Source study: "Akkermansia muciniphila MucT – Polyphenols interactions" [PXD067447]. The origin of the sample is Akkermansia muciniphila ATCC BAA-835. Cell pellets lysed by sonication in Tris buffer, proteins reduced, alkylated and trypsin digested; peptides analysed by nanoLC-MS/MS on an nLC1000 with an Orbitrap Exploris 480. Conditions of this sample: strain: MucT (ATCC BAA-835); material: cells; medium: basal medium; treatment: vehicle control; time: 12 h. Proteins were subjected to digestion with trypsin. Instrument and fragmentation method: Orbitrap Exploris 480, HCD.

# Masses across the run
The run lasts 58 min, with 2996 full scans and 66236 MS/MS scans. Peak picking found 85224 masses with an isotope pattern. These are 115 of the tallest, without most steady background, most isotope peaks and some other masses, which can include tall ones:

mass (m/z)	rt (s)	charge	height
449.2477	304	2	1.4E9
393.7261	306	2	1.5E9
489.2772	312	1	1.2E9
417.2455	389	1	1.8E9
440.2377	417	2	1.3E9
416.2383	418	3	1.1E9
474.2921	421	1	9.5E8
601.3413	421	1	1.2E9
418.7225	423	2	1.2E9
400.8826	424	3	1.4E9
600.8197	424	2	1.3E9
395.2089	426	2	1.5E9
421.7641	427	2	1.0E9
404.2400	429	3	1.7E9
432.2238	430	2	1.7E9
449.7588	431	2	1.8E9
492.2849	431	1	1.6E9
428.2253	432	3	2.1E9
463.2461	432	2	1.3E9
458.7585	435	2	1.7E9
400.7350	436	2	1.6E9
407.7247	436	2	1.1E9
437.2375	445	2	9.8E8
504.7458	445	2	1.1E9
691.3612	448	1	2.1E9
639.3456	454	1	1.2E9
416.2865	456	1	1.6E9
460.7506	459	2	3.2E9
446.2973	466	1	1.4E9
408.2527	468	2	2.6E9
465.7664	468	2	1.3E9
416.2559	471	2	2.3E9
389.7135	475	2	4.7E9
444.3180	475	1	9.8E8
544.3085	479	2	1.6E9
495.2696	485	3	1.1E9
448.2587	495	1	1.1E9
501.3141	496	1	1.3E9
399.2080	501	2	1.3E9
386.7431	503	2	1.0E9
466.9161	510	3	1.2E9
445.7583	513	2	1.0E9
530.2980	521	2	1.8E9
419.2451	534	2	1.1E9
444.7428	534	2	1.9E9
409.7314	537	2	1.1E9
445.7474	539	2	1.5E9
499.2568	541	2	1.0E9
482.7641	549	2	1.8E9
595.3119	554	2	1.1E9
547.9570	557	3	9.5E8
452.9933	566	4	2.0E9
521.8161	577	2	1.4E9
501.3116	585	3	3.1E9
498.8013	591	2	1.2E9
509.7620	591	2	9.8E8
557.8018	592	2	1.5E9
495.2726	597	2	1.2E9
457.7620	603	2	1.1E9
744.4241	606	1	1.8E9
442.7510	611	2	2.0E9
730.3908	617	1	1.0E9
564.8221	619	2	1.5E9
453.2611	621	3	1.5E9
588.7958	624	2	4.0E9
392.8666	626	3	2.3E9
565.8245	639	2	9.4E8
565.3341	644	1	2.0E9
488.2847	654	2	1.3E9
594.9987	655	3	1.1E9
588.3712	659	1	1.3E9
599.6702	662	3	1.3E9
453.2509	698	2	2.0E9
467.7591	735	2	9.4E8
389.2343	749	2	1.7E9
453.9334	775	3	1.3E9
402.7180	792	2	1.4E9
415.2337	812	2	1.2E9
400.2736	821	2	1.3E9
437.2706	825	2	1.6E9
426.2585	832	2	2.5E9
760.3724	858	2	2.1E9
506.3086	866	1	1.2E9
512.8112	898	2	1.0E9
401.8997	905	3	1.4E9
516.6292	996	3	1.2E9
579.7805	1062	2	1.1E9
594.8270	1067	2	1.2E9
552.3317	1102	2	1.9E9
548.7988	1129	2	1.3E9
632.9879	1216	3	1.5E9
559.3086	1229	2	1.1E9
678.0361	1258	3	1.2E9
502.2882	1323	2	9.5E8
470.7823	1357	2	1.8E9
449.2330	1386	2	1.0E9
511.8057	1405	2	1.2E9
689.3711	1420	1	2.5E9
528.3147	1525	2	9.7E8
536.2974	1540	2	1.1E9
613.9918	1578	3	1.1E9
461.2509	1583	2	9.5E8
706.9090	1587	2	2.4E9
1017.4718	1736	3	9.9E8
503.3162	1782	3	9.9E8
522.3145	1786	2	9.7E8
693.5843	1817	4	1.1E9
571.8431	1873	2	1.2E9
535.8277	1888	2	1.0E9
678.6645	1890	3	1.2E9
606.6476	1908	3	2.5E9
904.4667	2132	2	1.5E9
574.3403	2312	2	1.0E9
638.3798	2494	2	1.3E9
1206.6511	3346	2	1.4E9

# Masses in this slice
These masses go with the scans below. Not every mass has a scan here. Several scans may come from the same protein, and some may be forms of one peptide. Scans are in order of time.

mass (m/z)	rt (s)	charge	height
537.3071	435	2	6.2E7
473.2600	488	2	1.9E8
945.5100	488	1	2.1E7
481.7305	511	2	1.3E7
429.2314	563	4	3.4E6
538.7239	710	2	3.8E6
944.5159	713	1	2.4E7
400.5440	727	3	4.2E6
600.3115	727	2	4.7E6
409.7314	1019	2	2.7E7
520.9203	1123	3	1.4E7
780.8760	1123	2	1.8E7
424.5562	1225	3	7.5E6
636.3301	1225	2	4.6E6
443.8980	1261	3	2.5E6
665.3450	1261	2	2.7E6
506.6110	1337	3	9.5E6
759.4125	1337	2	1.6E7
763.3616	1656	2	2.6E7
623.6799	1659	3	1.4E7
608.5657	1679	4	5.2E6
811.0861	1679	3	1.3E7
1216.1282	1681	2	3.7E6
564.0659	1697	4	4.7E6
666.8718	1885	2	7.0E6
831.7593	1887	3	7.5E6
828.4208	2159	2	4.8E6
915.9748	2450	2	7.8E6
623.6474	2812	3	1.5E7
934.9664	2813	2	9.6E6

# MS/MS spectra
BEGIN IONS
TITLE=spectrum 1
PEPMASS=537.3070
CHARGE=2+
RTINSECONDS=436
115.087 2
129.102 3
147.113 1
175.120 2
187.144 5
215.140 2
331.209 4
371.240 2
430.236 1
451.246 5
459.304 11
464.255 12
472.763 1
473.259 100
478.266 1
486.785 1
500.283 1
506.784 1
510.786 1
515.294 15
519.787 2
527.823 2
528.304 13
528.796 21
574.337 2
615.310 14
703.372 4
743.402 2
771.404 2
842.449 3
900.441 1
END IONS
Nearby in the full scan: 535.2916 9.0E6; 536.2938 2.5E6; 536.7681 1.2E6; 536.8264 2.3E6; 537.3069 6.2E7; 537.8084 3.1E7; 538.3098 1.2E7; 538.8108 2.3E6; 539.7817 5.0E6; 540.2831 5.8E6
Peaks accounted for: 528.796: parent-NH3²⁺ | 615.310: b5 | 528.304: parent-H2O²⁺ | 464.255: b8²⁺ | 459.304: y4 | 187.144: a2 | 703.372: y6 | 129.102: y1-H2O | 842.449: y7-NH3 | 771.404: b7 | 215.140: b2 | 574.337: y5 | 371.240: b3 | 743.402: a7 | 147.113: y1 | 486.785: y8²⁺ | 430.236: y7²⁺ | 500.283: b4 | 478.266: y8-NH3²⁺
Peptide call: TLREDGVRK
Conf.: confident, 99%

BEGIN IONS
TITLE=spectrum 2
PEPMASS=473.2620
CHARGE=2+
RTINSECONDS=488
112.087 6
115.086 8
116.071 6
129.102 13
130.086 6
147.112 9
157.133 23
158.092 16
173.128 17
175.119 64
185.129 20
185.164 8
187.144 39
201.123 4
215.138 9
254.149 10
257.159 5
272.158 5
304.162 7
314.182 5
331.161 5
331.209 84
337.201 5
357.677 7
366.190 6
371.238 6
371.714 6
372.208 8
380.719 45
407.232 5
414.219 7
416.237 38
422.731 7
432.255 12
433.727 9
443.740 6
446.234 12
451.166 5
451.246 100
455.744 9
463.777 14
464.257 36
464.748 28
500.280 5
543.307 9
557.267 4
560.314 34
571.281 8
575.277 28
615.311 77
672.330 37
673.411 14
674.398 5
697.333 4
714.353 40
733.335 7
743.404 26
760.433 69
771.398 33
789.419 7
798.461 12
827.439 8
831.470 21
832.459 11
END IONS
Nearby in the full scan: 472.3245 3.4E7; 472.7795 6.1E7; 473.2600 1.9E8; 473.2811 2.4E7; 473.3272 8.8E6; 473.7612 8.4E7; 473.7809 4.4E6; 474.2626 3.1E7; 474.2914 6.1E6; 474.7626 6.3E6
Against scan 1, this peptide measures about 128.09 Da lighter. The peaks in common include scan 1's b2, b3, b4, b5 and b7. Shifted by that mass, divided by the ion's charge: scan 1's y4 to 331.209 (y3 here), y6 to 575.277 (y5 here), y7²⁺ to 366.190 (y6²⁺ here), y8²⁺ to 422.731 (y7²⁺ here).
Peaks accounted for: 331.209: y3 | 615.311: b5 | 175.119: y1 | 714.353: y6-NH3 | 187.144: a2 | 672.330: b6 | 464.257: parent-H2O²⁺ | 771.398: b7 | 575.277: y5 | 464.748: parent-NH3²⁺ | 743.404: a7 | 158.092: y1-NH3 | 446.234: y4 | 215.138: b2 | 827.439: y7-NH3 | 422.731: y7²⁺ | 414.219: y7-NH3²⁺ | 357.677: y6-NH3²⁺ | 366.190: y6²⁺ | 371.238: b3 | 112.087: imm(R-NH3) | 314.182: y3-NH3 | 500.280: b4 | 257.159: y2-NH3 | 557.267: y5-H2O
Peptide call: TLREDGVR
Conf.: confident, 99%

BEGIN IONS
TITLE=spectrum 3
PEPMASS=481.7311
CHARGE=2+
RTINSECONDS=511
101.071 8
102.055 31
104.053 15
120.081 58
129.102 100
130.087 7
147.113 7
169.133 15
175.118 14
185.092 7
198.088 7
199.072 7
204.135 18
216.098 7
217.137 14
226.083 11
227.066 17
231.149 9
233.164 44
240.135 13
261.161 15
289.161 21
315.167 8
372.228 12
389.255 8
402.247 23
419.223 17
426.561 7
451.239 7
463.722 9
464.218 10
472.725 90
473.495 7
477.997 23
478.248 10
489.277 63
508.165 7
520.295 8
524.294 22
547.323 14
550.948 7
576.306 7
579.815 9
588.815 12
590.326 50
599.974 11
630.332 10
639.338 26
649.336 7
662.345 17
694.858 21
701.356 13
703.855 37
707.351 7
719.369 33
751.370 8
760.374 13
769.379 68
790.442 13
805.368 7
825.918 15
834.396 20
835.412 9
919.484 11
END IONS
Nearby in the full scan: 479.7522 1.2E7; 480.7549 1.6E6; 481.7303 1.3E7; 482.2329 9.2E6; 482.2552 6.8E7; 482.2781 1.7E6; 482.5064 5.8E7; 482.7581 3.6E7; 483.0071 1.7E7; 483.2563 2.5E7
Peaks accounted for: 472.725: parent-H2O²⁺ | 489.277: y4 | 590.326: y5 | 719.369: y6 | 102.055: imm(E) | 402.247: y3 | 289.161: y2 | 834.396: y7 | 227.066: b2-NH3 | 175.118: y1 | 701.356: y6-H2O | 226.083: b2-H2O | 315.167: int. SLN | 101.071: a1 | 216.098: a2
Peptide call: QDETSLNR
Conf.: confident, 99%

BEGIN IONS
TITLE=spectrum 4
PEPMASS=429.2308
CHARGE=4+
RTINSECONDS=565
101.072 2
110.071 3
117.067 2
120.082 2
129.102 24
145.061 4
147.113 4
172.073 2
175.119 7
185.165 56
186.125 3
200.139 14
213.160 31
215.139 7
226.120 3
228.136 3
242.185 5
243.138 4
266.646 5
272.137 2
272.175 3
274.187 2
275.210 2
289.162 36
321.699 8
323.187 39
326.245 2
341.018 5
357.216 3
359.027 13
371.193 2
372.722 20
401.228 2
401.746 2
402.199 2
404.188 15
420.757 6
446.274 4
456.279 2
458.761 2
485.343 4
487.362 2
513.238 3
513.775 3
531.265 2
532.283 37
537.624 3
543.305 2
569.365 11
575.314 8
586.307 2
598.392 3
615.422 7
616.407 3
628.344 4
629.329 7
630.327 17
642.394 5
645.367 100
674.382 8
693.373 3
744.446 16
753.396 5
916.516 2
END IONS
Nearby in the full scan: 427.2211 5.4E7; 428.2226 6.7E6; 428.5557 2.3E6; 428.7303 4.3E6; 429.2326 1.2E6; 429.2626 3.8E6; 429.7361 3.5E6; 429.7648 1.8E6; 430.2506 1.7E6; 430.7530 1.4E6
Peaks accounted for: -
Peptide call: no reliable match

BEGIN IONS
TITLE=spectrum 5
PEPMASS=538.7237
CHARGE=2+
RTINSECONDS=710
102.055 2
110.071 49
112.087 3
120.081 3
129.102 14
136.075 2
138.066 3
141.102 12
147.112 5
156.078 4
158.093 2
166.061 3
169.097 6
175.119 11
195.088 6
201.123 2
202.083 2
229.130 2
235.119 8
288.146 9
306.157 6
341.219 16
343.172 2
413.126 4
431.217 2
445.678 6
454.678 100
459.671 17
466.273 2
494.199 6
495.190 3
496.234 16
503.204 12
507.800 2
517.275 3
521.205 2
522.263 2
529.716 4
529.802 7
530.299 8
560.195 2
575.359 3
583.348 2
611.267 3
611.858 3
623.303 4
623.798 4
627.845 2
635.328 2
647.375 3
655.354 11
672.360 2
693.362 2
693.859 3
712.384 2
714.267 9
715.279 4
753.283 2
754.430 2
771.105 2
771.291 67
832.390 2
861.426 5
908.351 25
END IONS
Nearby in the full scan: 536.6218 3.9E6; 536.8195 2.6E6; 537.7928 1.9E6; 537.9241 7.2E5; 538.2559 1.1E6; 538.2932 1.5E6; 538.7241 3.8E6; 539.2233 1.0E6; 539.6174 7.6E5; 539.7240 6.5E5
Peaks accounted for: 454.678: y7²⁺ | 771.291: y6 | 110.071: imm(H) | 908.351: y7 | 496.234: y3 | 503.204: y8²⁺ | 141.102: a2 | 175.119: y1 | 714.267: y5 | 288.146: b3-H2O | 235.119: int. PH | 494.199: y8-H2O²⁺ | 306.157: b3 | 445.678: y7-H2O²⁺ | 169.097: b2 | 195.088: int. HG | 413.126: int. HGCD | 529.716: parent-H2O²⁺ | 120.081: imm(F) | 611.267: y4 | 112.087: imm(R-NH3) | 753.283: y6-H2O | 158.093: y1-NH3
Peptide call: APHGCDFC[+71.0371]R
Conf.: likely, 75%
Also possible: another sequence or form, unlikely, 25%

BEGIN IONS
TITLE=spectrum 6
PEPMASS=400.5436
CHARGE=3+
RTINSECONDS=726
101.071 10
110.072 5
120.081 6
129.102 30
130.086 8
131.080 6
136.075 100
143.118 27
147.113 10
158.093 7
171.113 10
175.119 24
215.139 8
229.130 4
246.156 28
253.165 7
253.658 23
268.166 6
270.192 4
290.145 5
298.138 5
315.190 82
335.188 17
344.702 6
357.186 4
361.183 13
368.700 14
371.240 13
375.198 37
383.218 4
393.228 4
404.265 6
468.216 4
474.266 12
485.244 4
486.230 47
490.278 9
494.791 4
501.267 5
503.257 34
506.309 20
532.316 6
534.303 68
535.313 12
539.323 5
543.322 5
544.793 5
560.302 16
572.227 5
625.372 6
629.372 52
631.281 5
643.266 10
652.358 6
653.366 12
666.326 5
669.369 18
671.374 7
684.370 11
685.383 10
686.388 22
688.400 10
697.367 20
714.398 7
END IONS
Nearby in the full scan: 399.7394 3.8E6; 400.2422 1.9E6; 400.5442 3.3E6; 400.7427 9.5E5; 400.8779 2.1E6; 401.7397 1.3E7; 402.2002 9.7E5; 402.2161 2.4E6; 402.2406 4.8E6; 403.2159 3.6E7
Peaks accounted for: 136.075: imm(Y) | 534.303: b4 | 486.230: y4-NH3 | 375.198: y3 | 503.257: y4 | 246.156: y2 | 175.119: y1 | 697.367: b5 | 506.309: a4 | 669.369: a5 | 371.240: b3 | 101.071: imm(Q) | 253.165: b2-NH3 | 158.093: y1-NH3 | 666.326: y5 | 229.130: y2-NH3 | 357.186: y3-H2O | 270.192: b2 | 485.244: y4-H2O
Peptide call: LRTYYQEAR
Conf.: confident, 99%

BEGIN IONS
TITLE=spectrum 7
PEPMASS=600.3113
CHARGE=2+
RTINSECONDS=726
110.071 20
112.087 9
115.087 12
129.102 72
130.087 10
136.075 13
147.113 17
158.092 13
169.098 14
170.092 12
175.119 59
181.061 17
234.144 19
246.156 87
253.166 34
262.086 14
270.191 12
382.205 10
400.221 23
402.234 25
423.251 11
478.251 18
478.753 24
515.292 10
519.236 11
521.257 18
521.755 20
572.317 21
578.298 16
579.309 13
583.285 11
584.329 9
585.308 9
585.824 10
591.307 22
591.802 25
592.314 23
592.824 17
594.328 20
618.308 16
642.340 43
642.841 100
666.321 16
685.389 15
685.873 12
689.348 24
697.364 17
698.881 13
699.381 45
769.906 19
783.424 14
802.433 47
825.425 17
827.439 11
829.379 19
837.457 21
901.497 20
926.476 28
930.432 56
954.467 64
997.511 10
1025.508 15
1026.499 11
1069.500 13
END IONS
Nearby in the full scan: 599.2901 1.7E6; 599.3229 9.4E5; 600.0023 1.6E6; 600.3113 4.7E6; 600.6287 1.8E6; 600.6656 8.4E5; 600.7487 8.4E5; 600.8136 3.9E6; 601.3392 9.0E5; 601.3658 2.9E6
Same neutral mass as scan 6, at another charge and at about the same time. Shared peaks include scan 6's b2, b5, y1, y2 and y5.
Peaks accounted for: 246.156: y2 | 954.467: b7 | 175.119: y1 | 930.432: y7 | 253.166: b2-NH3 | 926.476: a7 | 591.802: parent-NH3²⁺ | 591.307: parent-H2O²⁺ | 829.379: y6 | 697.364: b5 | 825.425: b6 | 666.321: y5 | 1025.508: b8 | 158.092: y1-NH3 | 136.075: imm(Y) | 1069.500: y8-NH3 | 270.191: b2 | 997.511: a8 | 112.087: imm(R-NH3)
Peptide call: LRTYYQEAR
Conf.: confident, 99%

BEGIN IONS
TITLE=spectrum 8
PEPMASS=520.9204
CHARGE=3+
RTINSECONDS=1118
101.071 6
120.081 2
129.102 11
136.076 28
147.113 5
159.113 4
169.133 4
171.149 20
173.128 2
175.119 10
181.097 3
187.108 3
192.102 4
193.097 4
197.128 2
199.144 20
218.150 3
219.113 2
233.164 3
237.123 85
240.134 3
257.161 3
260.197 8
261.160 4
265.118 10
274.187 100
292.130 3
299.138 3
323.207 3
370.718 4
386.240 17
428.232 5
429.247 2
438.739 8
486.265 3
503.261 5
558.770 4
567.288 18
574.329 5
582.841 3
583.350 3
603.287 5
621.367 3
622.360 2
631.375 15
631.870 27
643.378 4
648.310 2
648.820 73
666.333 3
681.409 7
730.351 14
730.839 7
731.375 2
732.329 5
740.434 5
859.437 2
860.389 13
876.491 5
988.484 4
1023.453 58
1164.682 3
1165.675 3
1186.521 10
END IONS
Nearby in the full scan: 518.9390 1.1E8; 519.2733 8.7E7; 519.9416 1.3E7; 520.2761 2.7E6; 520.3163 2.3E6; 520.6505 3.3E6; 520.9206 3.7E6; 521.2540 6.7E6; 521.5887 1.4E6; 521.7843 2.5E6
Peaks accounted for: 274.187: y2 | 237.123: a2 | 648.820: y10²⁺ | 136.076: imm(Y) | 567.288: y9²⁺ | 730.351: y11²⁺ | 265.118: b2 | 175.119: y1 | 438.739: y7²⁺ | 101.071: imm(Q) | 503.261: y8²⁺ | 988.484: y8-NH3 | 558.770: y9-NH3²⁺ | 257.161: y2-NH3 | 486.265: y4 | 292.130: int. YQ | 859.437: y7-NH3
Peptide call: TYYQEARYPDVR
Conf.: confident, 99%

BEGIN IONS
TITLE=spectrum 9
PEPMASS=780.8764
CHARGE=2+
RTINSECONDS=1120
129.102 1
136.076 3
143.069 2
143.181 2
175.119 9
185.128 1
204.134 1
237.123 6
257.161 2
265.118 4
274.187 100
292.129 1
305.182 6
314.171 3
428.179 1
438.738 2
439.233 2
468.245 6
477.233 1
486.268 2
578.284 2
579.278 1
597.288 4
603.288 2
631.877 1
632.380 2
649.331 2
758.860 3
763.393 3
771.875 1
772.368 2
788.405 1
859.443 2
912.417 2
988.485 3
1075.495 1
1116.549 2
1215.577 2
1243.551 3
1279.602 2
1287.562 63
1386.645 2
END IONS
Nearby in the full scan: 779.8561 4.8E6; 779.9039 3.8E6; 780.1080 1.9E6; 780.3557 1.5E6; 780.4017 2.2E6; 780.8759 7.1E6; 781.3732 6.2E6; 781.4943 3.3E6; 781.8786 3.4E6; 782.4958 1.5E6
The same neutral mass as scan 8, at another charge and at about the same time. The peaks in common include that scan's b2, y1, y2, y4 and y7²⁺.
Peaks accounted for: 274.187: y2 | 1287.562: b10 | 175.119: y1 | 237.123: a2 | 265.118: b2 | 136.076: imm(Y) | 988.485: y8-NH3 | 649.331: y5 | 772.368: parent-NH3²⁺ | 438.738: y7²⁺ | 1116.549: y9-NH3 | 859.443: y7-NH3 | 1279.602: y10-NH3 | 257.161: y2-NH3 | 912.417: b7 | 486.268: y4 | 1386.645: b11 | 292.129: int. YQ | 1075.495: b8 | 788.405: y6-NH3 | 428.179: b3 | 771.875: parent-H2O²⁺
Peptide call: TYYQEARYPDVR
Conf.: confident, 99%

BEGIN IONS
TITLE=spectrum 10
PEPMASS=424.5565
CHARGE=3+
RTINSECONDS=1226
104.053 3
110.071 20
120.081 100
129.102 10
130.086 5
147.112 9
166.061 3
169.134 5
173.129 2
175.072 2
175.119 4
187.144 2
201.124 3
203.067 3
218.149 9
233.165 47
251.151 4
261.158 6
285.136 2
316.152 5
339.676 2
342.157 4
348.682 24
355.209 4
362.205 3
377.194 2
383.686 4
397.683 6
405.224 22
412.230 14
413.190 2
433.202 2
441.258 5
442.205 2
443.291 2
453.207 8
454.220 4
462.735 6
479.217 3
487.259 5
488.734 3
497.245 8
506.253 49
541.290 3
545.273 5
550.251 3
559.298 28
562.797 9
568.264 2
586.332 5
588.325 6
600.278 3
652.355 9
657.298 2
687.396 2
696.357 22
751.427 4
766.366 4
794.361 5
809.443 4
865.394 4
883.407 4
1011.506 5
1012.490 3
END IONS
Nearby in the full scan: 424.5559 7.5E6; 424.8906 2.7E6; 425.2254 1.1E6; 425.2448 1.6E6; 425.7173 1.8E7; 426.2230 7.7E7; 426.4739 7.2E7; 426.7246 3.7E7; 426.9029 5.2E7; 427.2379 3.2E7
Peaks accounted for: 120.081: imm(F) | 506.253: y9²⁺ | 233.165: a2 | 559.298: y5 | 348.682: y6²⁺ | 696.357: y6 | 405.224: y7²⁺ | 110.071: imm(H) | 412.230: y4 | 129.102: y1-H2O | 562.797: y10²⁺ | 147.112: y1 | 218.149: y2 | 453.207: int. SDIH | 497.245: y9-H2O²⁺ | 462.735: y8²⁺ | 261.158: b2 | 130.086: y1-NH3 | 1011.506: y9 | 316.152: int. ISD | 251.151: int. IH | 355.209: y3 | 342.157: int. HFG | 809.443: y7 | 454.220: y8-NH3²⁺ | 201.124: y2-NH3 | 203.067: int. SD | 479.217: int. HFGH | 413.190: int. FGHA | 285.136: int. HF | 175.072: int. SD-CO
Peptide call: FISDIHFGHAK
Conf.: confident, 99%

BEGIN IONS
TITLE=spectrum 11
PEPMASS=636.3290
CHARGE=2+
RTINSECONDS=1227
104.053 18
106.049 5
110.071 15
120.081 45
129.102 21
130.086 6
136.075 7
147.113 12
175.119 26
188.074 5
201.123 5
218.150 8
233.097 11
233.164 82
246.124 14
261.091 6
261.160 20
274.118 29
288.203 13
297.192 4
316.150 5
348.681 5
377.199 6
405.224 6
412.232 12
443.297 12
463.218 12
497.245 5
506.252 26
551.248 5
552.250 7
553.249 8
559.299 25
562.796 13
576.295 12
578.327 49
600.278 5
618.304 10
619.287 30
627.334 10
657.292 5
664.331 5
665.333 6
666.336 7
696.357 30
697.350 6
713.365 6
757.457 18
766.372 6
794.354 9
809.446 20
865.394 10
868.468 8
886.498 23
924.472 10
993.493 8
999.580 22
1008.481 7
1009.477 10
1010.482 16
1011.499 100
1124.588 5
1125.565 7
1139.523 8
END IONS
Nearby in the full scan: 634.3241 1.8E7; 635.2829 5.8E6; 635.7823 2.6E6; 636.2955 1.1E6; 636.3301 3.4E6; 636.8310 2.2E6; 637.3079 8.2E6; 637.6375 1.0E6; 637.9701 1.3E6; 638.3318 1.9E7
Same neutral mass as scan 10, at another charge and at about the same time. Recurring here: scan 10's y5, y6, y6²⁺, y7, y7²⁺, y9, y9²⁺ and y10²⁺.
Peaks accounted for: 1011.499: y9 | 233.164: a2 | 120.081: imm(F) | 696.357: y6 | 506.252: y9²⁺ | 559.299: y5 | 129.102: y1-H2O | 809.446: y7 | 261.160: b2 | 110.071: imm(H) | 562.796: y10²⁺ | 412.232: y4 | 463.218: b4 | 147.113: y1 | 576.295: b5 | 627.334: parent-H2O²⁺ | 924.472: y8 | 218.150: y2 | 993.493: y9-H2O | 405.224: y7²⁺ | 713.365: b6 | 130.086: y1-NH3 | 201.123: y2-NH3 | 1124.588: y10 | 348.681: y6²⁺ | 316.150: int. ISD | 497.245: y9-H2O²⁺
Peptide call: FISDIHFGHAK
Conf.: confident, 99%
Probable co-eluting peptide: SWIEGSGLPAKK (2+), giving 274.118: b2 | 443.297: y4 | 757.457: y8 | 886.498: y9 | 999.580: y10

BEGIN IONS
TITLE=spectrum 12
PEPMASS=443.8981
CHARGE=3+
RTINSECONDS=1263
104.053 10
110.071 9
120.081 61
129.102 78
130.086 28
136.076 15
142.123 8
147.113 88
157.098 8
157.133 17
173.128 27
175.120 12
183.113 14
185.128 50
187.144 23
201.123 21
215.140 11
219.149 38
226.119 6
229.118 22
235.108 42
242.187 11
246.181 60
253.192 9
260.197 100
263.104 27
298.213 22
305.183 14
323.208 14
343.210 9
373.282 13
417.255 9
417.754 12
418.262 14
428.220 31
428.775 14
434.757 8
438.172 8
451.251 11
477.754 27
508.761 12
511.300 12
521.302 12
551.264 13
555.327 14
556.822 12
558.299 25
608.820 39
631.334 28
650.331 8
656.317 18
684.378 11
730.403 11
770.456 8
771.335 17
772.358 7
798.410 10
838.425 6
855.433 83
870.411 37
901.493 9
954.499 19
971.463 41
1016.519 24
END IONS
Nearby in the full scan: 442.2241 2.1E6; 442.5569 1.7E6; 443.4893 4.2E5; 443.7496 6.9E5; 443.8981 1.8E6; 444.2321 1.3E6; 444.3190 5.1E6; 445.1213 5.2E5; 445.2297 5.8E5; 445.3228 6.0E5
Peaks accounted for: 147.113: y1 | 855.433: y8 | 129.102: y1-H2O | 120.081: imm(F) | 428.220: y8²⁺ | 130.086: y1-NH3 | 477.754: y9²⁺ | 229.118: b2 | 201.123: a2 | 954.499: y9 | 305.183: y3 | 418.262: y4 | 555.327: y5 | 798.410: y7 | 110.071: imm(H) | 438.172: int. GNEH
Peptide call: IDFVGNEHISAK
Conf.: confident, 99%

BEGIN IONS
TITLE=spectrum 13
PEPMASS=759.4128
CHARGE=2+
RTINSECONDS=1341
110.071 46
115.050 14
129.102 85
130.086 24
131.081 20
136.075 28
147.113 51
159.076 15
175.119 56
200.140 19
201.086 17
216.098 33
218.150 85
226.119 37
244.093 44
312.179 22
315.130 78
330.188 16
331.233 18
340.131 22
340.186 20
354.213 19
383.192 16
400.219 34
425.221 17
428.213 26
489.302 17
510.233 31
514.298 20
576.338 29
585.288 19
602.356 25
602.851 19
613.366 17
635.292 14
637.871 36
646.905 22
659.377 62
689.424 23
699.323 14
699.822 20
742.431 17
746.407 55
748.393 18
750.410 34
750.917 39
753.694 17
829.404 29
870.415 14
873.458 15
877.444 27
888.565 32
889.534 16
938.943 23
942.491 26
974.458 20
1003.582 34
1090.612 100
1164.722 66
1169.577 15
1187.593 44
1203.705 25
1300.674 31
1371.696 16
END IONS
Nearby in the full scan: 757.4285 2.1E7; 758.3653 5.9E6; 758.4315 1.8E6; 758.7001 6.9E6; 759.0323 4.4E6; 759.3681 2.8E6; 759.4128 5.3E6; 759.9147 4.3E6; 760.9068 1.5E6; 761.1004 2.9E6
Peaks accounted for: 1090.612: y11 | 218.150: y2 | 129.102: y1-H2O | 315.130: b4 | 147.113: y1 | 244.093: b3 | 1187.593: b13 | 750.917: parent-H2O²⁺ 13C | 637.871: y13²⁺ | 750.410: parent-H2O²⁺ | 1003.582: y10 | 216.098: a3 | 888.565: y9 | 1300.674: b14 | 829.404: b9 | 576.338: y6 | 428.213: b5 | 942.491: b10 | 602.356: y12²⁺ | 1203.705: y12 | 130.086: y1-NH3 | 689.424: y7 | 585.288: b13-H2O²⁺ | 200.140: y2-H2O | 331.233: y3 | 489.302: y5 | 201.086: int. EA | 1371.696: b15 | 1169.577: b13-H2O | 115.050: b2
Peptide call: GGEALSDKALSSAIAK
Conf.: confident, 99%
Probable co-eluting peptide: SAGLAHLTHYCNQMSPLHHR (3+), giving 159.076: b2 | 175.119: y1 | 312.179: y2 | 400.219: b5 | 659.377: y5 | 746.407: y6 | 877.444: y7

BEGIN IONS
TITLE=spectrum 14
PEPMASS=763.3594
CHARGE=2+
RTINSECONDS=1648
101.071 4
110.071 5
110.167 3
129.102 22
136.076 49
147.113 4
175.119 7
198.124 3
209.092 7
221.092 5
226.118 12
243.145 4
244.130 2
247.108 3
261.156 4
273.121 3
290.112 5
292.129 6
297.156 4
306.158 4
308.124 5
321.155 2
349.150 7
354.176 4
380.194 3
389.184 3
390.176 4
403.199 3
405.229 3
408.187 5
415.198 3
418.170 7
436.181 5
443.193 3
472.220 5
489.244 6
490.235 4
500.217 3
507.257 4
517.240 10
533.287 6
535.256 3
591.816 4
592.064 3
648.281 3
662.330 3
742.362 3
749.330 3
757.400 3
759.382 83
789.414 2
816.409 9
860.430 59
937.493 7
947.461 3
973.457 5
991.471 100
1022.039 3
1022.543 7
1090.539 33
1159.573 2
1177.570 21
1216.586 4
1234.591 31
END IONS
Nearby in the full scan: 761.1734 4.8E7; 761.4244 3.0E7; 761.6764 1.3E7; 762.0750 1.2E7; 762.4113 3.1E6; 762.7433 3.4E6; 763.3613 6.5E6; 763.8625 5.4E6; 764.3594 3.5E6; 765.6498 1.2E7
Peaks accounted for: 991.471: y8 | 759.382: y6 | 860.430: y7 | 136.076: imm(Y) | 1090.539: y9 | 1234.591: y11 | 1177.570: y10 | 226.118: int. GSV-H2O | 517.240: b6-H2O | 418.170: b5-H2O | 175.119: y1 | 349.150: b4 | 533.287: y4 | 292.129: b3 | 973.457: y8-H2O | 436.181: b5 | 308.124: int. YGS | 290.112: int. YGS-H2O | 221.092: int. YG | 408.187: a5 | 507.257: a6 | 306.158: y2 | 1216.586: y11-H2O | 101.071: a2 | 742.362: y6-NH3 | 749.330: b8-H2O | 405.229: y3 | 535.256: b6 | 648.281: b7-H2O | 662.330: y5 | 244.130: int. GSV | 321.155: a4
Peptide call: GAYGSVMTPEQVMR
Conf.: confident, 99%

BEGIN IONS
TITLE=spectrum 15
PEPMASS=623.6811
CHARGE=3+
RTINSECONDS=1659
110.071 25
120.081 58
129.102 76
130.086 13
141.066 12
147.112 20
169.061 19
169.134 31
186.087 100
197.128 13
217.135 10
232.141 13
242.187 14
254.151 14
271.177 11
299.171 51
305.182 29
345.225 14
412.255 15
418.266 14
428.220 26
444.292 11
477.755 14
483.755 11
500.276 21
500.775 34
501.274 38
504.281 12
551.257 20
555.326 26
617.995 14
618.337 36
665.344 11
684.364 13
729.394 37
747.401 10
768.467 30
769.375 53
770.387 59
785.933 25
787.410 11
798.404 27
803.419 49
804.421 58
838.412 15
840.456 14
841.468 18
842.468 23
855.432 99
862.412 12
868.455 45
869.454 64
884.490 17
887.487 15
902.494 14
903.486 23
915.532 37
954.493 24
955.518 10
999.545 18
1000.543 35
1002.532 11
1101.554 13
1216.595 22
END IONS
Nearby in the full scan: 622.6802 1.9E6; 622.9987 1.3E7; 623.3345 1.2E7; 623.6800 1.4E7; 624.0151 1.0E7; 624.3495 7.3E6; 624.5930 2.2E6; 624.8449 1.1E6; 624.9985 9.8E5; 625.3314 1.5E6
Against scan 12, this peptide measures about 539.35 Da heavier. Shared peaks include scan 12's y3, y4, y5, y7, y8, y8²⁺, y9 and y9²⁺. Shifted by that mass: that scan's b2 to 768.467 (b7 here).
Peaks accounted for: 186.087: b2 | 855.432: y8 | 129.102: y1-H2O | 120.081: imm(F) | 299.171: b3 | 729.394: y13²⁺ | 915.532: b8 | 768.467: b7 | 305.182: y3 | 798.404: y7 | 428.220: y8²⁺ | 555.326: y5 | 785.933: y14²⁺ | 110.071: imm(H) | 954.493: y9 | 842.468: y15²⁺ | 1216.595: y11 | 147.112: y1 | 169.061: b2-NH3 | 838.412: y8-NH3 | 412.255: b4 | 617.995: parent-NH3³⁺ | 242.187: int. IK | 477.755: y9²⁺ | 418.266: y4 | 1101.554: y10 | 684.364: y6 | 130.086: y1-NH3 | 504.281: int. KIDF | 665.344: y12²⁺ | 271.177: a3
Peptide call: ANIIKIDFVGNEHISAK
Conf.: confident, 99%

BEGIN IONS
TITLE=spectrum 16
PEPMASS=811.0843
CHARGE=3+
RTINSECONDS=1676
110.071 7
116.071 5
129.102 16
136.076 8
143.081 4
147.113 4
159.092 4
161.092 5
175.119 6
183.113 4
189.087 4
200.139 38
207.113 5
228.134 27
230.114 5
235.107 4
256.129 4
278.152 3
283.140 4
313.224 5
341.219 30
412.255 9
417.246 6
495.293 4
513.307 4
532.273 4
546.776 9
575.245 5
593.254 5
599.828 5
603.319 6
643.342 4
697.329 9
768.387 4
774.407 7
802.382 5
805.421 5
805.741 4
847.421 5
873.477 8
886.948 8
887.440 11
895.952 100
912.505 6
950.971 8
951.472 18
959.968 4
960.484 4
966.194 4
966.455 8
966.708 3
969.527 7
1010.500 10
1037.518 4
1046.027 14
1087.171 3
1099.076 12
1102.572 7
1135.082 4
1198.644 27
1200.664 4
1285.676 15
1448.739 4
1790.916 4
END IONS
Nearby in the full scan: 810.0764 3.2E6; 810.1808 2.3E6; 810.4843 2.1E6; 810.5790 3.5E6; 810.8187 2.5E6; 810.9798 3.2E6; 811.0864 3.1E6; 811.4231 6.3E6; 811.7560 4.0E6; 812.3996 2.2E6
Peaks accounted for: 895.952: y16²⁺ | 200.139: a2 | 341.219: b3 | 1198.644: y10 | 228.134: b2 | 951.472: y17-NH3²⁺ | 1285.676: y11 | 1046.027: y19²⁺ | 887.440: y16-NH3²⁺ | 1010.500: y18²⁺ | 412.255: b4 | 886.948: y16-H2O²⁺ | 136.076: imm(Y) | 950.971: y17-H2O²⁺ | 873.477: y7 | 1102.572: y20²⁺ | 774.407: y6 | 417.246: y3 | 175.119: y1 | 593.254: int. PGTSYS | 805.421: parent-NH3³⁺ | 599.828: y10²⁺ | 161.092: int. TS-CO | 847.421: y15²⁺ | 313.224: a3 | 230.114: int. TQ | 1448.739: y12 | 768.387: y13²⁺ | 1790.916: y16 | 513.307: b5 | 495.293: b5-H2O | 532.273: y4 | 643.342: y11²⁺ | 1037.518: y19-NH3²⁺ | 959.968: y17²⁺ | 189.087: int. TS | 283.140: int. QPG | 256.129: int. PGT
Peptide call: NLLATQPGTSYSPEVVNKDLER
Conf.: confident, 99%

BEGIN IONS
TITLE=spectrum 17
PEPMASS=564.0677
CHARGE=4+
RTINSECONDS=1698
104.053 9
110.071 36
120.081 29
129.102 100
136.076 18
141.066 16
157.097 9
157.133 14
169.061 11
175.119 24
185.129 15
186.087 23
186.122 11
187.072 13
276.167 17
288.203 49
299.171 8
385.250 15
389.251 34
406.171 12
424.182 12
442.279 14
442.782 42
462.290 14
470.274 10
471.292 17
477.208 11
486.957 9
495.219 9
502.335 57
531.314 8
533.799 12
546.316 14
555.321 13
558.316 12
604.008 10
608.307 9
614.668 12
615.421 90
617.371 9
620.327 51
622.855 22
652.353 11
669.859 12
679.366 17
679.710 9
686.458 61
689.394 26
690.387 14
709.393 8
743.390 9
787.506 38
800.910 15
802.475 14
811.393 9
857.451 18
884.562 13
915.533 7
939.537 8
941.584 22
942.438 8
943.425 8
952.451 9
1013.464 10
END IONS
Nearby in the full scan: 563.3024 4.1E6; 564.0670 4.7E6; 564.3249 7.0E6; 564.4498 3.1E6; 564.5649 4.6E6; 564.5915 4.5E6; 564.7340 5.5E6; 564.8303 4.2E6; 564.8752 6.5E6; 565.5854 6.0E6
Compared with scan 15, the neutral mass is about 384.22 Da heavier. The peaks in common include that scan's b2, b3 and b8. Moved by the same mass, divided by the ion's charge: scan 15's y3 to 689.394 (y6 here), y4 to 802.475 (y7 here), y5 to 939.537 (y8 here), y8²⁺ to 620.327 (y11²⁺ here), y9²⁺ to 669.859 (y12²⁺ here).
Peaks accounted for: 620.327: y11²⁺ | 288.203: y2 | 110.071: imm(H) | 120.081: imm(F) | 689.394: y6 | 175.119: y1 | 186.087: b2 | 857.451: y15²⁺ | 800.910: y14²⁺ | 802.475: y7 | 669.859: y12²⁺ | 614.668: y16³⁺ | 169.061: b2-NH3 | 470.274: y8²⁺ | 743.390: y13²⁺ | 939.537: y8 | 299.171: b3 | 915.533: b8
Peptide call: ANIIKIDFVGNEHISAKDLR
Conf.: confident, 99%
Probable co-eluting peptide: ADGPTALILTR (2+), giving 187.072: b2 | 276.167: y2 | 389.251: y3 | 502.335: y4 | 615.421: y5 | 686.458: y6 | 787.506: y7 | 884.562: y8 | 941.584: y9

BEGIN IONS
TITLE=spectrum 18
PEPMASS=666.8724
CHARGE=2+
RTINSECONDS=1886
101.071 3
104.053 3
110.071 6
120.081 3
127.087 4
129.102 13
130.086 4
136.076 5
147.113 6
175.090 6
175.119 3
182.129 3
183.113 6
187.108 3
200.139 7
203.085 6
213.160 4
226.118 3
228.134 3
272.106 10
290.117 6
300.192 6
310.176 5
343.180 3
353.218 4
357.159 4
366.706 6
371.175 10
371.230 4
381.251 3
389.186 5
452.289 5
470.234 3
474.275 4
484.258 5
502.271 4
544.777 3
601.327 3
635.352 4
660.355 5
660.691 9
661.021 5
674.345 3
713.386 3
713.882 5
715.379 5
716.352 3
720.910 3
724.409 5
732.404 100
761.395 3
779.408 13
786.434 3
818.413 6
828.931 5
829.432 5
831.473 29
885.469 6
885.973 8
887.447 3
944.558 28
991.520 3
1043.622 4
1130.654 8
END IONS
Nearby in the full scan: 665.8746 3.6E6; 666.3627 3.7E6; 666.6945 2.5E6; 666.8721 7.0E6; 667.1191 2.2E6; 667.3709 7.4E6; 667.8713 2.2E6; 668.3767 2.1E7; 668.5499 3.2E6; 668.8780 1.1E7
Peaks accounted for: 732.404: y6 | 831.473: y7 | 944.558: y8 | 272.106: b3-H2O | 371.175: b4-H2O | 1130.654: y10 | 203.085: b2 | 175.090: a2 | 290.117: b3 | 300.192: int. SVL | 366.706: y6²⁺ | 715.379: y6-NH3 | 389.186: b4 | 136.076: imm(Y) | 484.258: b5-H2O | 502.271: b5 | 635.352: y5 | 213.160: int. VL | 474.275: a5 | 1043.622: y9 | 175.119: y1 | 187.108: int. SV | 104.053: imm(M)
Peptide call: AMSVLVPPVYTR
Conf.: confident, 99%

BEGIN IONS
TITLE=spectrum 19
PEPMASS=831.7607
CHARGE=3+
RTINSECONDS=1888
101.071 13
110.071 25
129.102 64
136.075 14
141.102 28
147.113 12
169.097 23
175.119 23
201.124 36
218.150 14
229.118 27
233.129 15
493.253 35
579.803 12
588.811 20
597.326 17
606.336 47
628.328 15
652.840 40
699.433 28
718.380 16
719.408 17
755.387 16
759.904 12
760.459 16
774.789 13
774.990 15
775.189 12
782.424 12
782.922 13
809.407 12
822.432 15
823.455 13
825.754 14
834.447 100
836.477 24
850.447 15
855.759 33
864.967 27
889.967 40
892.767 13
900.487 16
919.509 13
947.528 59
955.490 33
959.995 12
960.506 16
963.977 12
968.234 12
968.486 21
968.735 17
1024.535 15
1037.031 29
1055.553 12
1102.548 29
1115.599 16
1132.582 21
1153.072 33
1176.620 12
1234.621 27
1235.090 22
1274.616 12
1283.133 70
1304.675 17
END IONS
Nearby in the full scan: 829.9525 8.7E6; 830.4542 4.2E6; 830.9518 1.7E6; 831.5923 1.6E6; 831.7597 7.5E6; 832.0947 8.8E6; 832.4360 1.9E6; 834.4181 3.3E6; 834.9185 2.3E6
Peaks accounted for: 129.102: y1-H2O | 201.124: a2 | 229.118: b2 | 1132.582: y23²⁺ | 755.387: y23³⁺ | 760.459: y8 | 1024.535: y21²⁺ | 825.754: parent-NH3³⁺ | 218.150: y2 | 823.455: y17²⁺ | 147.113: y1
Peptide call: DLSEECGLKGGEALSDKALSSAIAK as its M+1 isotope
Conf.: likely, 80%
Also possible: another sequence or form, unlikely, 20%

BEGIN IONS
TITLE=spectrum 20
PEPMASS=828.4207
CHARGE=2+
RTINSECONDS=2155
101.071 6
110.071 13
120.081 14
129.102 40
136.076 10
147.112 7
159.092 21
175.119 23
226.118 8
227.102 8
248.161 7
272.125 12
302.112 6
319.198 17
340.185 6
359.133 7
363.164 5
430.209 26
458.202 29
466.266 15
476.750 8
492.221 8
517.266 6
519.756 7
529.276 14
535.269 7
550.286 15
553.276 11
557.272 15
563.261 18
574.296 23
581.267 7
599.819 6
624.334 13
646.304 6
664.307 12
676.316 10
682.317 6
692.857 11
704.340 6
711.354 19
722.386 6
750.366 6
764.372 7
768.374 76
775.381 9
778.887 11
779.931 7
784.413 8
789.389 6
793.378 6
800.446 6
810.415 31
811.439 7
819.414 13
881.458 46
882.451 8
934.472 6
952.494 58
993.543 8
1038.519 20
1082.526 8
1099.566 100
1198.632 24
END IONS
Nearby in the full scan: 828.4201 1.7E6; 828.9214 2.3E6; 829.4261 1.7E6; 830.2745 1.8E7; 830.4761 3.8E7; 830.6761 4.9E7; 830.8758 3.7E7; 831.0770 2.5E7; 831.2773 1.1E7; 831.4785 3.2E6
Peaks accounted for: 1099.566: y11 | 768.374: y8 | 952.494: y10 | 881.458: y9 | 129.102: a2 | 458.202: b4 | 430.209: a4 | 1198.632: y12 | 574.296: y6 | 175.119: y1 | 159.092: imm(W) | 711.354: y7 | 557.272: b5 | 550.286: y11²⁺ | 529.276: a5 | 120.081: imm(F) | 819.414: parent-H2O²⁺ | 110.071: imm(H) | 272.125: b3 | 692.857: y13²⁺ | 778.887: y15²⁺ | 775.381: b7 | 476.750: y10²⁺ | 359.133: int. GDW | 750.366: y14²⁺ | 302.112: int. DW | 599.819: y12²⁺ | 517.266: y5 | 704.340: b6
Peptide call: VGDWVFALGHGGGLDR
Conf.: confident, 99%

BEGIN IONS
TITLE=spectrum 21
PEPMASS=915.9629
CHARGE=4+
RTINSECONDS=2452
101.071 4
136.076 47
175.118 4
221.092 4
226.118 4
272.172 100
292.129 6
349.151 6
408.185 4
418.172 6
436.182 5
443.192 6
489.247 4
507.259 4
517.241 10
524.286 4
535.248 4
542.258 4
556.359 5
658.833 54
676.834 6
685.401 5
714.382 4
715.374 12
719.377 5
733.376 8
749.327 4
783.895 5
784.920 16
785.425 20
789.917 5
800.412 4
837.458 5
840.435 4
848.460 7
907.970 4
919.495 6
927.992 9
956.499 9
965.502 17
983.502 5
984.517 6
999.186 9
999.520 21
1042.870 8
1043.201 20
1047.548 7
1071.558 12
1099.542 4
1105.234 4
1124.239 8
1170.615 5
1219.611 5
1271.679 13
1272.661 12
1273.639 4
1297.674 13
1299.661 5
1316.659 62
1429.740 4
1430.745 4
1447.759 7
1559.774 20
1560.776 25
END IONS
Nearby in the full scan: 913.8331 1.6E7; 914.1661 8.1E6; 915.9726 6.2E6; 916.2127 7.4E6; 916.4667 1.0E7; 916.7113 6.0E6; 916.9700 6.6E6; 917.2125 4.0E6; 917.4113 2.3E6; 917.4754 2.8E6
Relative to scan 14, the neutral mass is about 2135.12 Da heavier. The peaks in common include that scan's b3, b4, b5 and b6.
Peaks accounted for: 1316.659: y12 | 658.833: y12²⁺ | 136.076: imm(Y) | 999.520: y28³⁺ 13C | 1043.201: y29³⁺ 13C | 965.502: y27³⁺ | 715.374: y13²⁺ | 517.241: b6-H2O | 999.186: y28³⁺ | 956.499: y19²⁺ | 927.992: y18²⁺ | 1042.870: y29³⁺ | 1047.548: y9 | 848.460: y7 | 1447.759: y27²⁺ | 418.172: b5-H2O | 919.495: y8 | 349.151: b4 | 292.129: b3 | 436.182: b5 | 556.359: y5 | 685.401: y6 | 1219.611: y11 | 408.185: a5 | 800.412: y15²⁺ | 524.286: y9²⁺ | 535.248: b6 | 1429.740: y13 | 1430.745: y13 13C | 507.259: a6 | 221.092: int. YG | 749.327: b8-H2O | 101.071: a2
Peptide call: GAYGSVMTPEQVMRELGPGTGLLPGDQAYEGRPVK
Conf.: confident, 99%
Probable co-eluting peptide: FDPTVTVSFHLTVDPR (2+), giving 175.118: y1 | 272.172: y2 | 837.458: y7 | 1071.558: y9 | 1271.679: y11 | 1559.774: b14

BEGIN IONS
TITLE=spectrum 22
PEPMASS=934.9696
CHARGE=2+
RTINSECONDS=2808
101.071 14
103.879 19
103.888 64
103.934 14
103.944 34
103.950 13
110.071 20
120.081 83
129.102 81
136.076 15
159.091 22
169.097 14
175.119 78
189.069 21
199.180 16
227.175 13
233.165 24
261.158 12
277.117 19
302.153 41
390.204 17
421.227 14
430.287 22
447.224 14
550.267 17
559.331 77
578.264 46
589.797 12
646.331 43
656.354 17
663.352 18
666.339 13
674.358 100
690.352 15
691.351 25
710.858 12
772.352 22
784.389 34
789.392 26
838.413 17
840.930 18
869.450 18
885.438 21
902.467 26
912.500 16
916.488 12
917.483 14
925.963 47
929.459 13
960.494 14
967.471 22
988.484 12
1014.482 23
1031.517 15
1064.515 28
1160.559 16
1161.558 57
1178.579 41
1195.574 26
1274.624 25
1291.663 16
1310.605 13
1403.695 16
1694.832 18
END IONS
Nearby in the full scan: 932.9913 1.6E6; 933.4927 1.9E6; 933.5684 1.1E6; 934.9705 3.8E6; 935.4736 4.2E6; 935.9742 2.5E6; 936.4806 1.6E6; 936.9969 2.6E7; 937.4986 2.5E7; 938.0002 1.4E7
Peaks accounted for: 674.358: y5 | 120.081: imm(F) | 175.119: y1 | 559.331: y4 | 1161.558: y9-NH3 | 925.963: parent-H2O²⁺ | 578.264: b5 | 646.331: y10²⁺ | 302.153: b3 | 1178.579: y9 | 784.389: y12²⁺ | 789.392: y6 | 902.467: y7 | 1195.574: b10 | 1274.624: y10-NH3 | 691.351: b6 | 233.165: int. LF-CO | 1014.482: y8-NH3 | 772.352: y6-NH3 | 967.471: b8 | 430.287: y3 | 189.069: b2 | 885.438: y7-NH3 | 277.117: int. FE | 869.450: y14²⁺ | 663.352: a6 | 840.930: y13²⁺ | 1694.832: b14 | 838.413: b7 | 550.267: a5 | 390.204: int. LFE | 656.354: y5-H2O | 1403.695: y11-NH3 | 1291.663: y10 | 1160.559: y9-H2O | 1031.517: y8 | 447.224: int. GLFE | 1310.605: b11 | 261.158: int. LF | 710.858: y11²⁺ | 589.797: y9²⁺
Peptide call: MGLFEIFEIDDEVRR
Conf.: confident, 99%

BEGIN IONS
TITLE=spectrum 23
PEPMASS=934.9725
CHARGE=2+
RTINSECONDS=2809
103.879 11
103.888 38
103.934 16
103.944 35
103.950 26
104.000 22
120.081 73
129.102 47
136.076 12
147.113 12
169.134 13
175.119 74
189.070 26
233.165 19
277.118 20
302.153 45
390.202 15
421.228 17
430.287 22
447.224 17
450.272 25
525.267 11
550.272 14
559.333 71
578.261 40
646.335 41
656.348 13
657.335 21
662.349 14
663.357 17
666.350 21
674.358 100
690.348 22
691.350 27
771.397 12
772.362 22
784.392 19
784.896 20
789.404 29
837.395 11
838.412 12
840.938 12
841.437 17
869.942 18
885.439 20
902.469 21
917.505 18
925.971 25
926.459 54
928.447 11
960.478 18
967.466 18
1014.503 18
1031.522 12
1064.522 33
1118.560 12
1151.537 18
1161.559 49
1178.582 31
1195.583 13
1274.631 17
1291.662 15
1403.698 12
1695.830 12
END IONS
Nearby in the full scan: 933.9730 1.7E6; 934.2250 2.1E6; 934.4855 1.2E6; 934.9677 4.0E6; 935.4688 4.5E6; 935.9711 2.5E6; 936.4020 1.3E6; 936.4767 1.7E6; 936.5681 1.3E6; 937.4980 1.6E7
The same precursor as scan 22 and at about the same time. The peaks in common include that scan's y5, y7, y8, y9, y10, y10²⁺, y12²⁺ and y13²⁺.
Peaks accounted for: 674.358: y5 | 175.119: y1 | 120.081: imm(F) | 559.333: y4 | 926.459: parent-NH3²⁺ | 1161.559: y9-NH3 | 302.153: b3 | 646.335: y10²⁺ | 578.261: b5 | 1178.582: y9 | 691.350: b6 | 189.070: b2 | 925.971: parent-H2O²⁺ | 430.287: y3 | 772.362: y6-NH3 | 902.469: y7 | 657.335: y5-NH3 | 784.896: y12²⁺ 13C | 885.439: y7-NH3 | 277.118: int. FE | 784.392: y12²⁺ | 967.466: b8 | 447.224: int. GLFE | 663.357: a6 | 1274.631: y10-NH3 | 841.437: y13²⁺ 13C | 1291.662: y10 | 390.202: int. LFE | 550.272: a5 | 656.348: y5-H2O | 1195.583: b10 | 1403.698: y11-NH3 | 840.938: y13²⁺ | 838.412: b7 | 1031.522: y8
Peptide call: MGLFEIFEIDDEVRR
Conf.: probable, 90%

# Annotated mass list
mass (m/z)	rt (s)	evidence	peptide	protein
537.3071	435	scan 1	TLREDGVRK	Type II secretion system protein E (B2ULL9)
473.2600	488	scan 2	TLREDGVR	Type II secretion system protein E (B2ULL9)
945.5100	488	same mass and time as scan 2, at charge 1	TLREDGVR	Type II secretion system protein E (B2ULL9)
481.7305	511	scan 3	QDETSLNR	Outer membrane protein assembly factor BamA (B2UQZ4)
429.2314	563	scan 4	not assigned	-
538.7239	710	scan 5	APHGCDFC[+71.0371]R (uncertain)	Type II secretion system protein E (B2ULL9), if the peptide is right
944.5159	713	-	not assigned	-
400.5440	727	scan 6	LRTYYQEAR	Outer membrane protein assembly factor BamA (B2UQZ4)
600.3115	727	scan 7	LRTYYQEAR	Outer membrane protein assembly factor BamA (B2UQZ4)
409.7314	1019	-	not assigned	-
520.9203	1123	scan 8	TYYQEARYPDVR	Outer membrane protein assembly factor BamA (B2UQZ4)
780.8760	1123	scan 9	TYYQEARYPDVR	Outer membrane protein assembly factor BamA (B2UQZ4)
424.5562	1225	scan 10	FISDIHFGHAK	Calcineurin-like phosphoesterase domain-containing protein (B2UR22)
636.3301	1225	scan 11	FISDIHFGHAK	Calcineurin-like phosphoesterase domain-containing protein (B2UR22)
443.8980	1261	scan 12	IDFVGNEHISAK	Outer membrane protein assembly factor BamA (B2UQZ4)
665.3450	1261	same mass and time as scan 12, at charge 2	IDFVGNEHISAK	Outer membrane protein assembly factor BamA (B2UQZ4)
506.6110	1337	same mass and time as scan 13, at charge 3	GGEALSDKALSSAIAK	Outer membrane protein assembly factor BamA (B2UQZ4)
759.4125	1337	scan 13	GGEALSDKALSSAIAK	Outer membrane protein assembly factor BamA (B2UQZ4)
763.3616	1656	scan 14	GAYGSVMTPEQVMR	Outer membrane protein assembly factor BamA (B2UQZ4)
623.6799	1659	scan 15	ANIIKIDFVGNEHISAK	Outer membrane protein assembly factor BamA (B2UQZ4)
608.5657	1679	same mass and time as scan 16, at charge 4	NLLATQPGTSYSPEVVNKDLER	Outer membrane protein assembly factor BamA (B2UQZ4)
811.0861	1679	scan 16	NLLATQPGTSYSPEVVNKDLER	Outer membrane protein assembly factor BamA (B2UQZ4)
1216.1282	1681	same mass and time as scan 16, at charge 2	NLLATQPGTSYSPEVVNKDLER	Outer membrane protein assembly factor BamA (B2UQZ4)
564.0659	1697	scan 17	ANIIKIDFVGNEHISAKDLR	Outer membrane protein assembly factor BamA (B2UQZ4)
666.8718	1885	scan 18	AMSVLVPPVYTR	Calcineurin-like phosphoesterase domain-containing protein (B2UR22)
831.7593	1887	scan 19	DLSEECGLKGGEALSDKALSSAIAK as its M+1 isotope (uncertain)	Outer membrane protein assembly factor BamA (B2UQZ4), if the peptide is right
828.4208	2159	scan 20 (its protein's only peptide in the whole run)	VGDWVFALGHGGGLDR	Peptidase S1 and S6 chymotrypsin/Hap (B2UMQ3) (rests on one peptide)
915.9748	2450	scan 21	GAYGSVMTPEQVMRELGPGTGLLPGDQAYEGRPVK	Outer membrane protein assembly factor BamA (B2UQZ4)
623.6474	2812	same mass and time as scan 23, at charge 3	MGLFEIFEIDDEVRR	Type II secretion system protein E (B2ULL9)
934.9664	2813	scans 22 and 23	MGLFEIFEIDDEVRR	Type II secretion system protein E (B2ULL9)

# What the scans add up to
- Scans 1, 2, 22 and 23: 3 peptides of Type II secretion system protein E (Amuc_1586, B2ULL9). These scans cover residues 482-496 and 518-526 of its 546 residues. Scan 5 may belong here too.
- Scans 3, 6, 7, 8, 9, 12, 13, 14, 15, 16, 17 and 21: 10 peptides of Outer membrane protein assembly factor BamA (Amuc_1053, B2UQZ4). These scans cover residues 22-64, 84-105, 163-192 and 218-237 of its 807 residues. Scan 19 may belong here too.
- Scans 10, 11 and 18: 2 peptides of Calcineurin-like phosphoesterase domain-containing protein (Amuc_1081, B2UR22). These scans cover residues 15-25 and 152-163 of its 273 residues.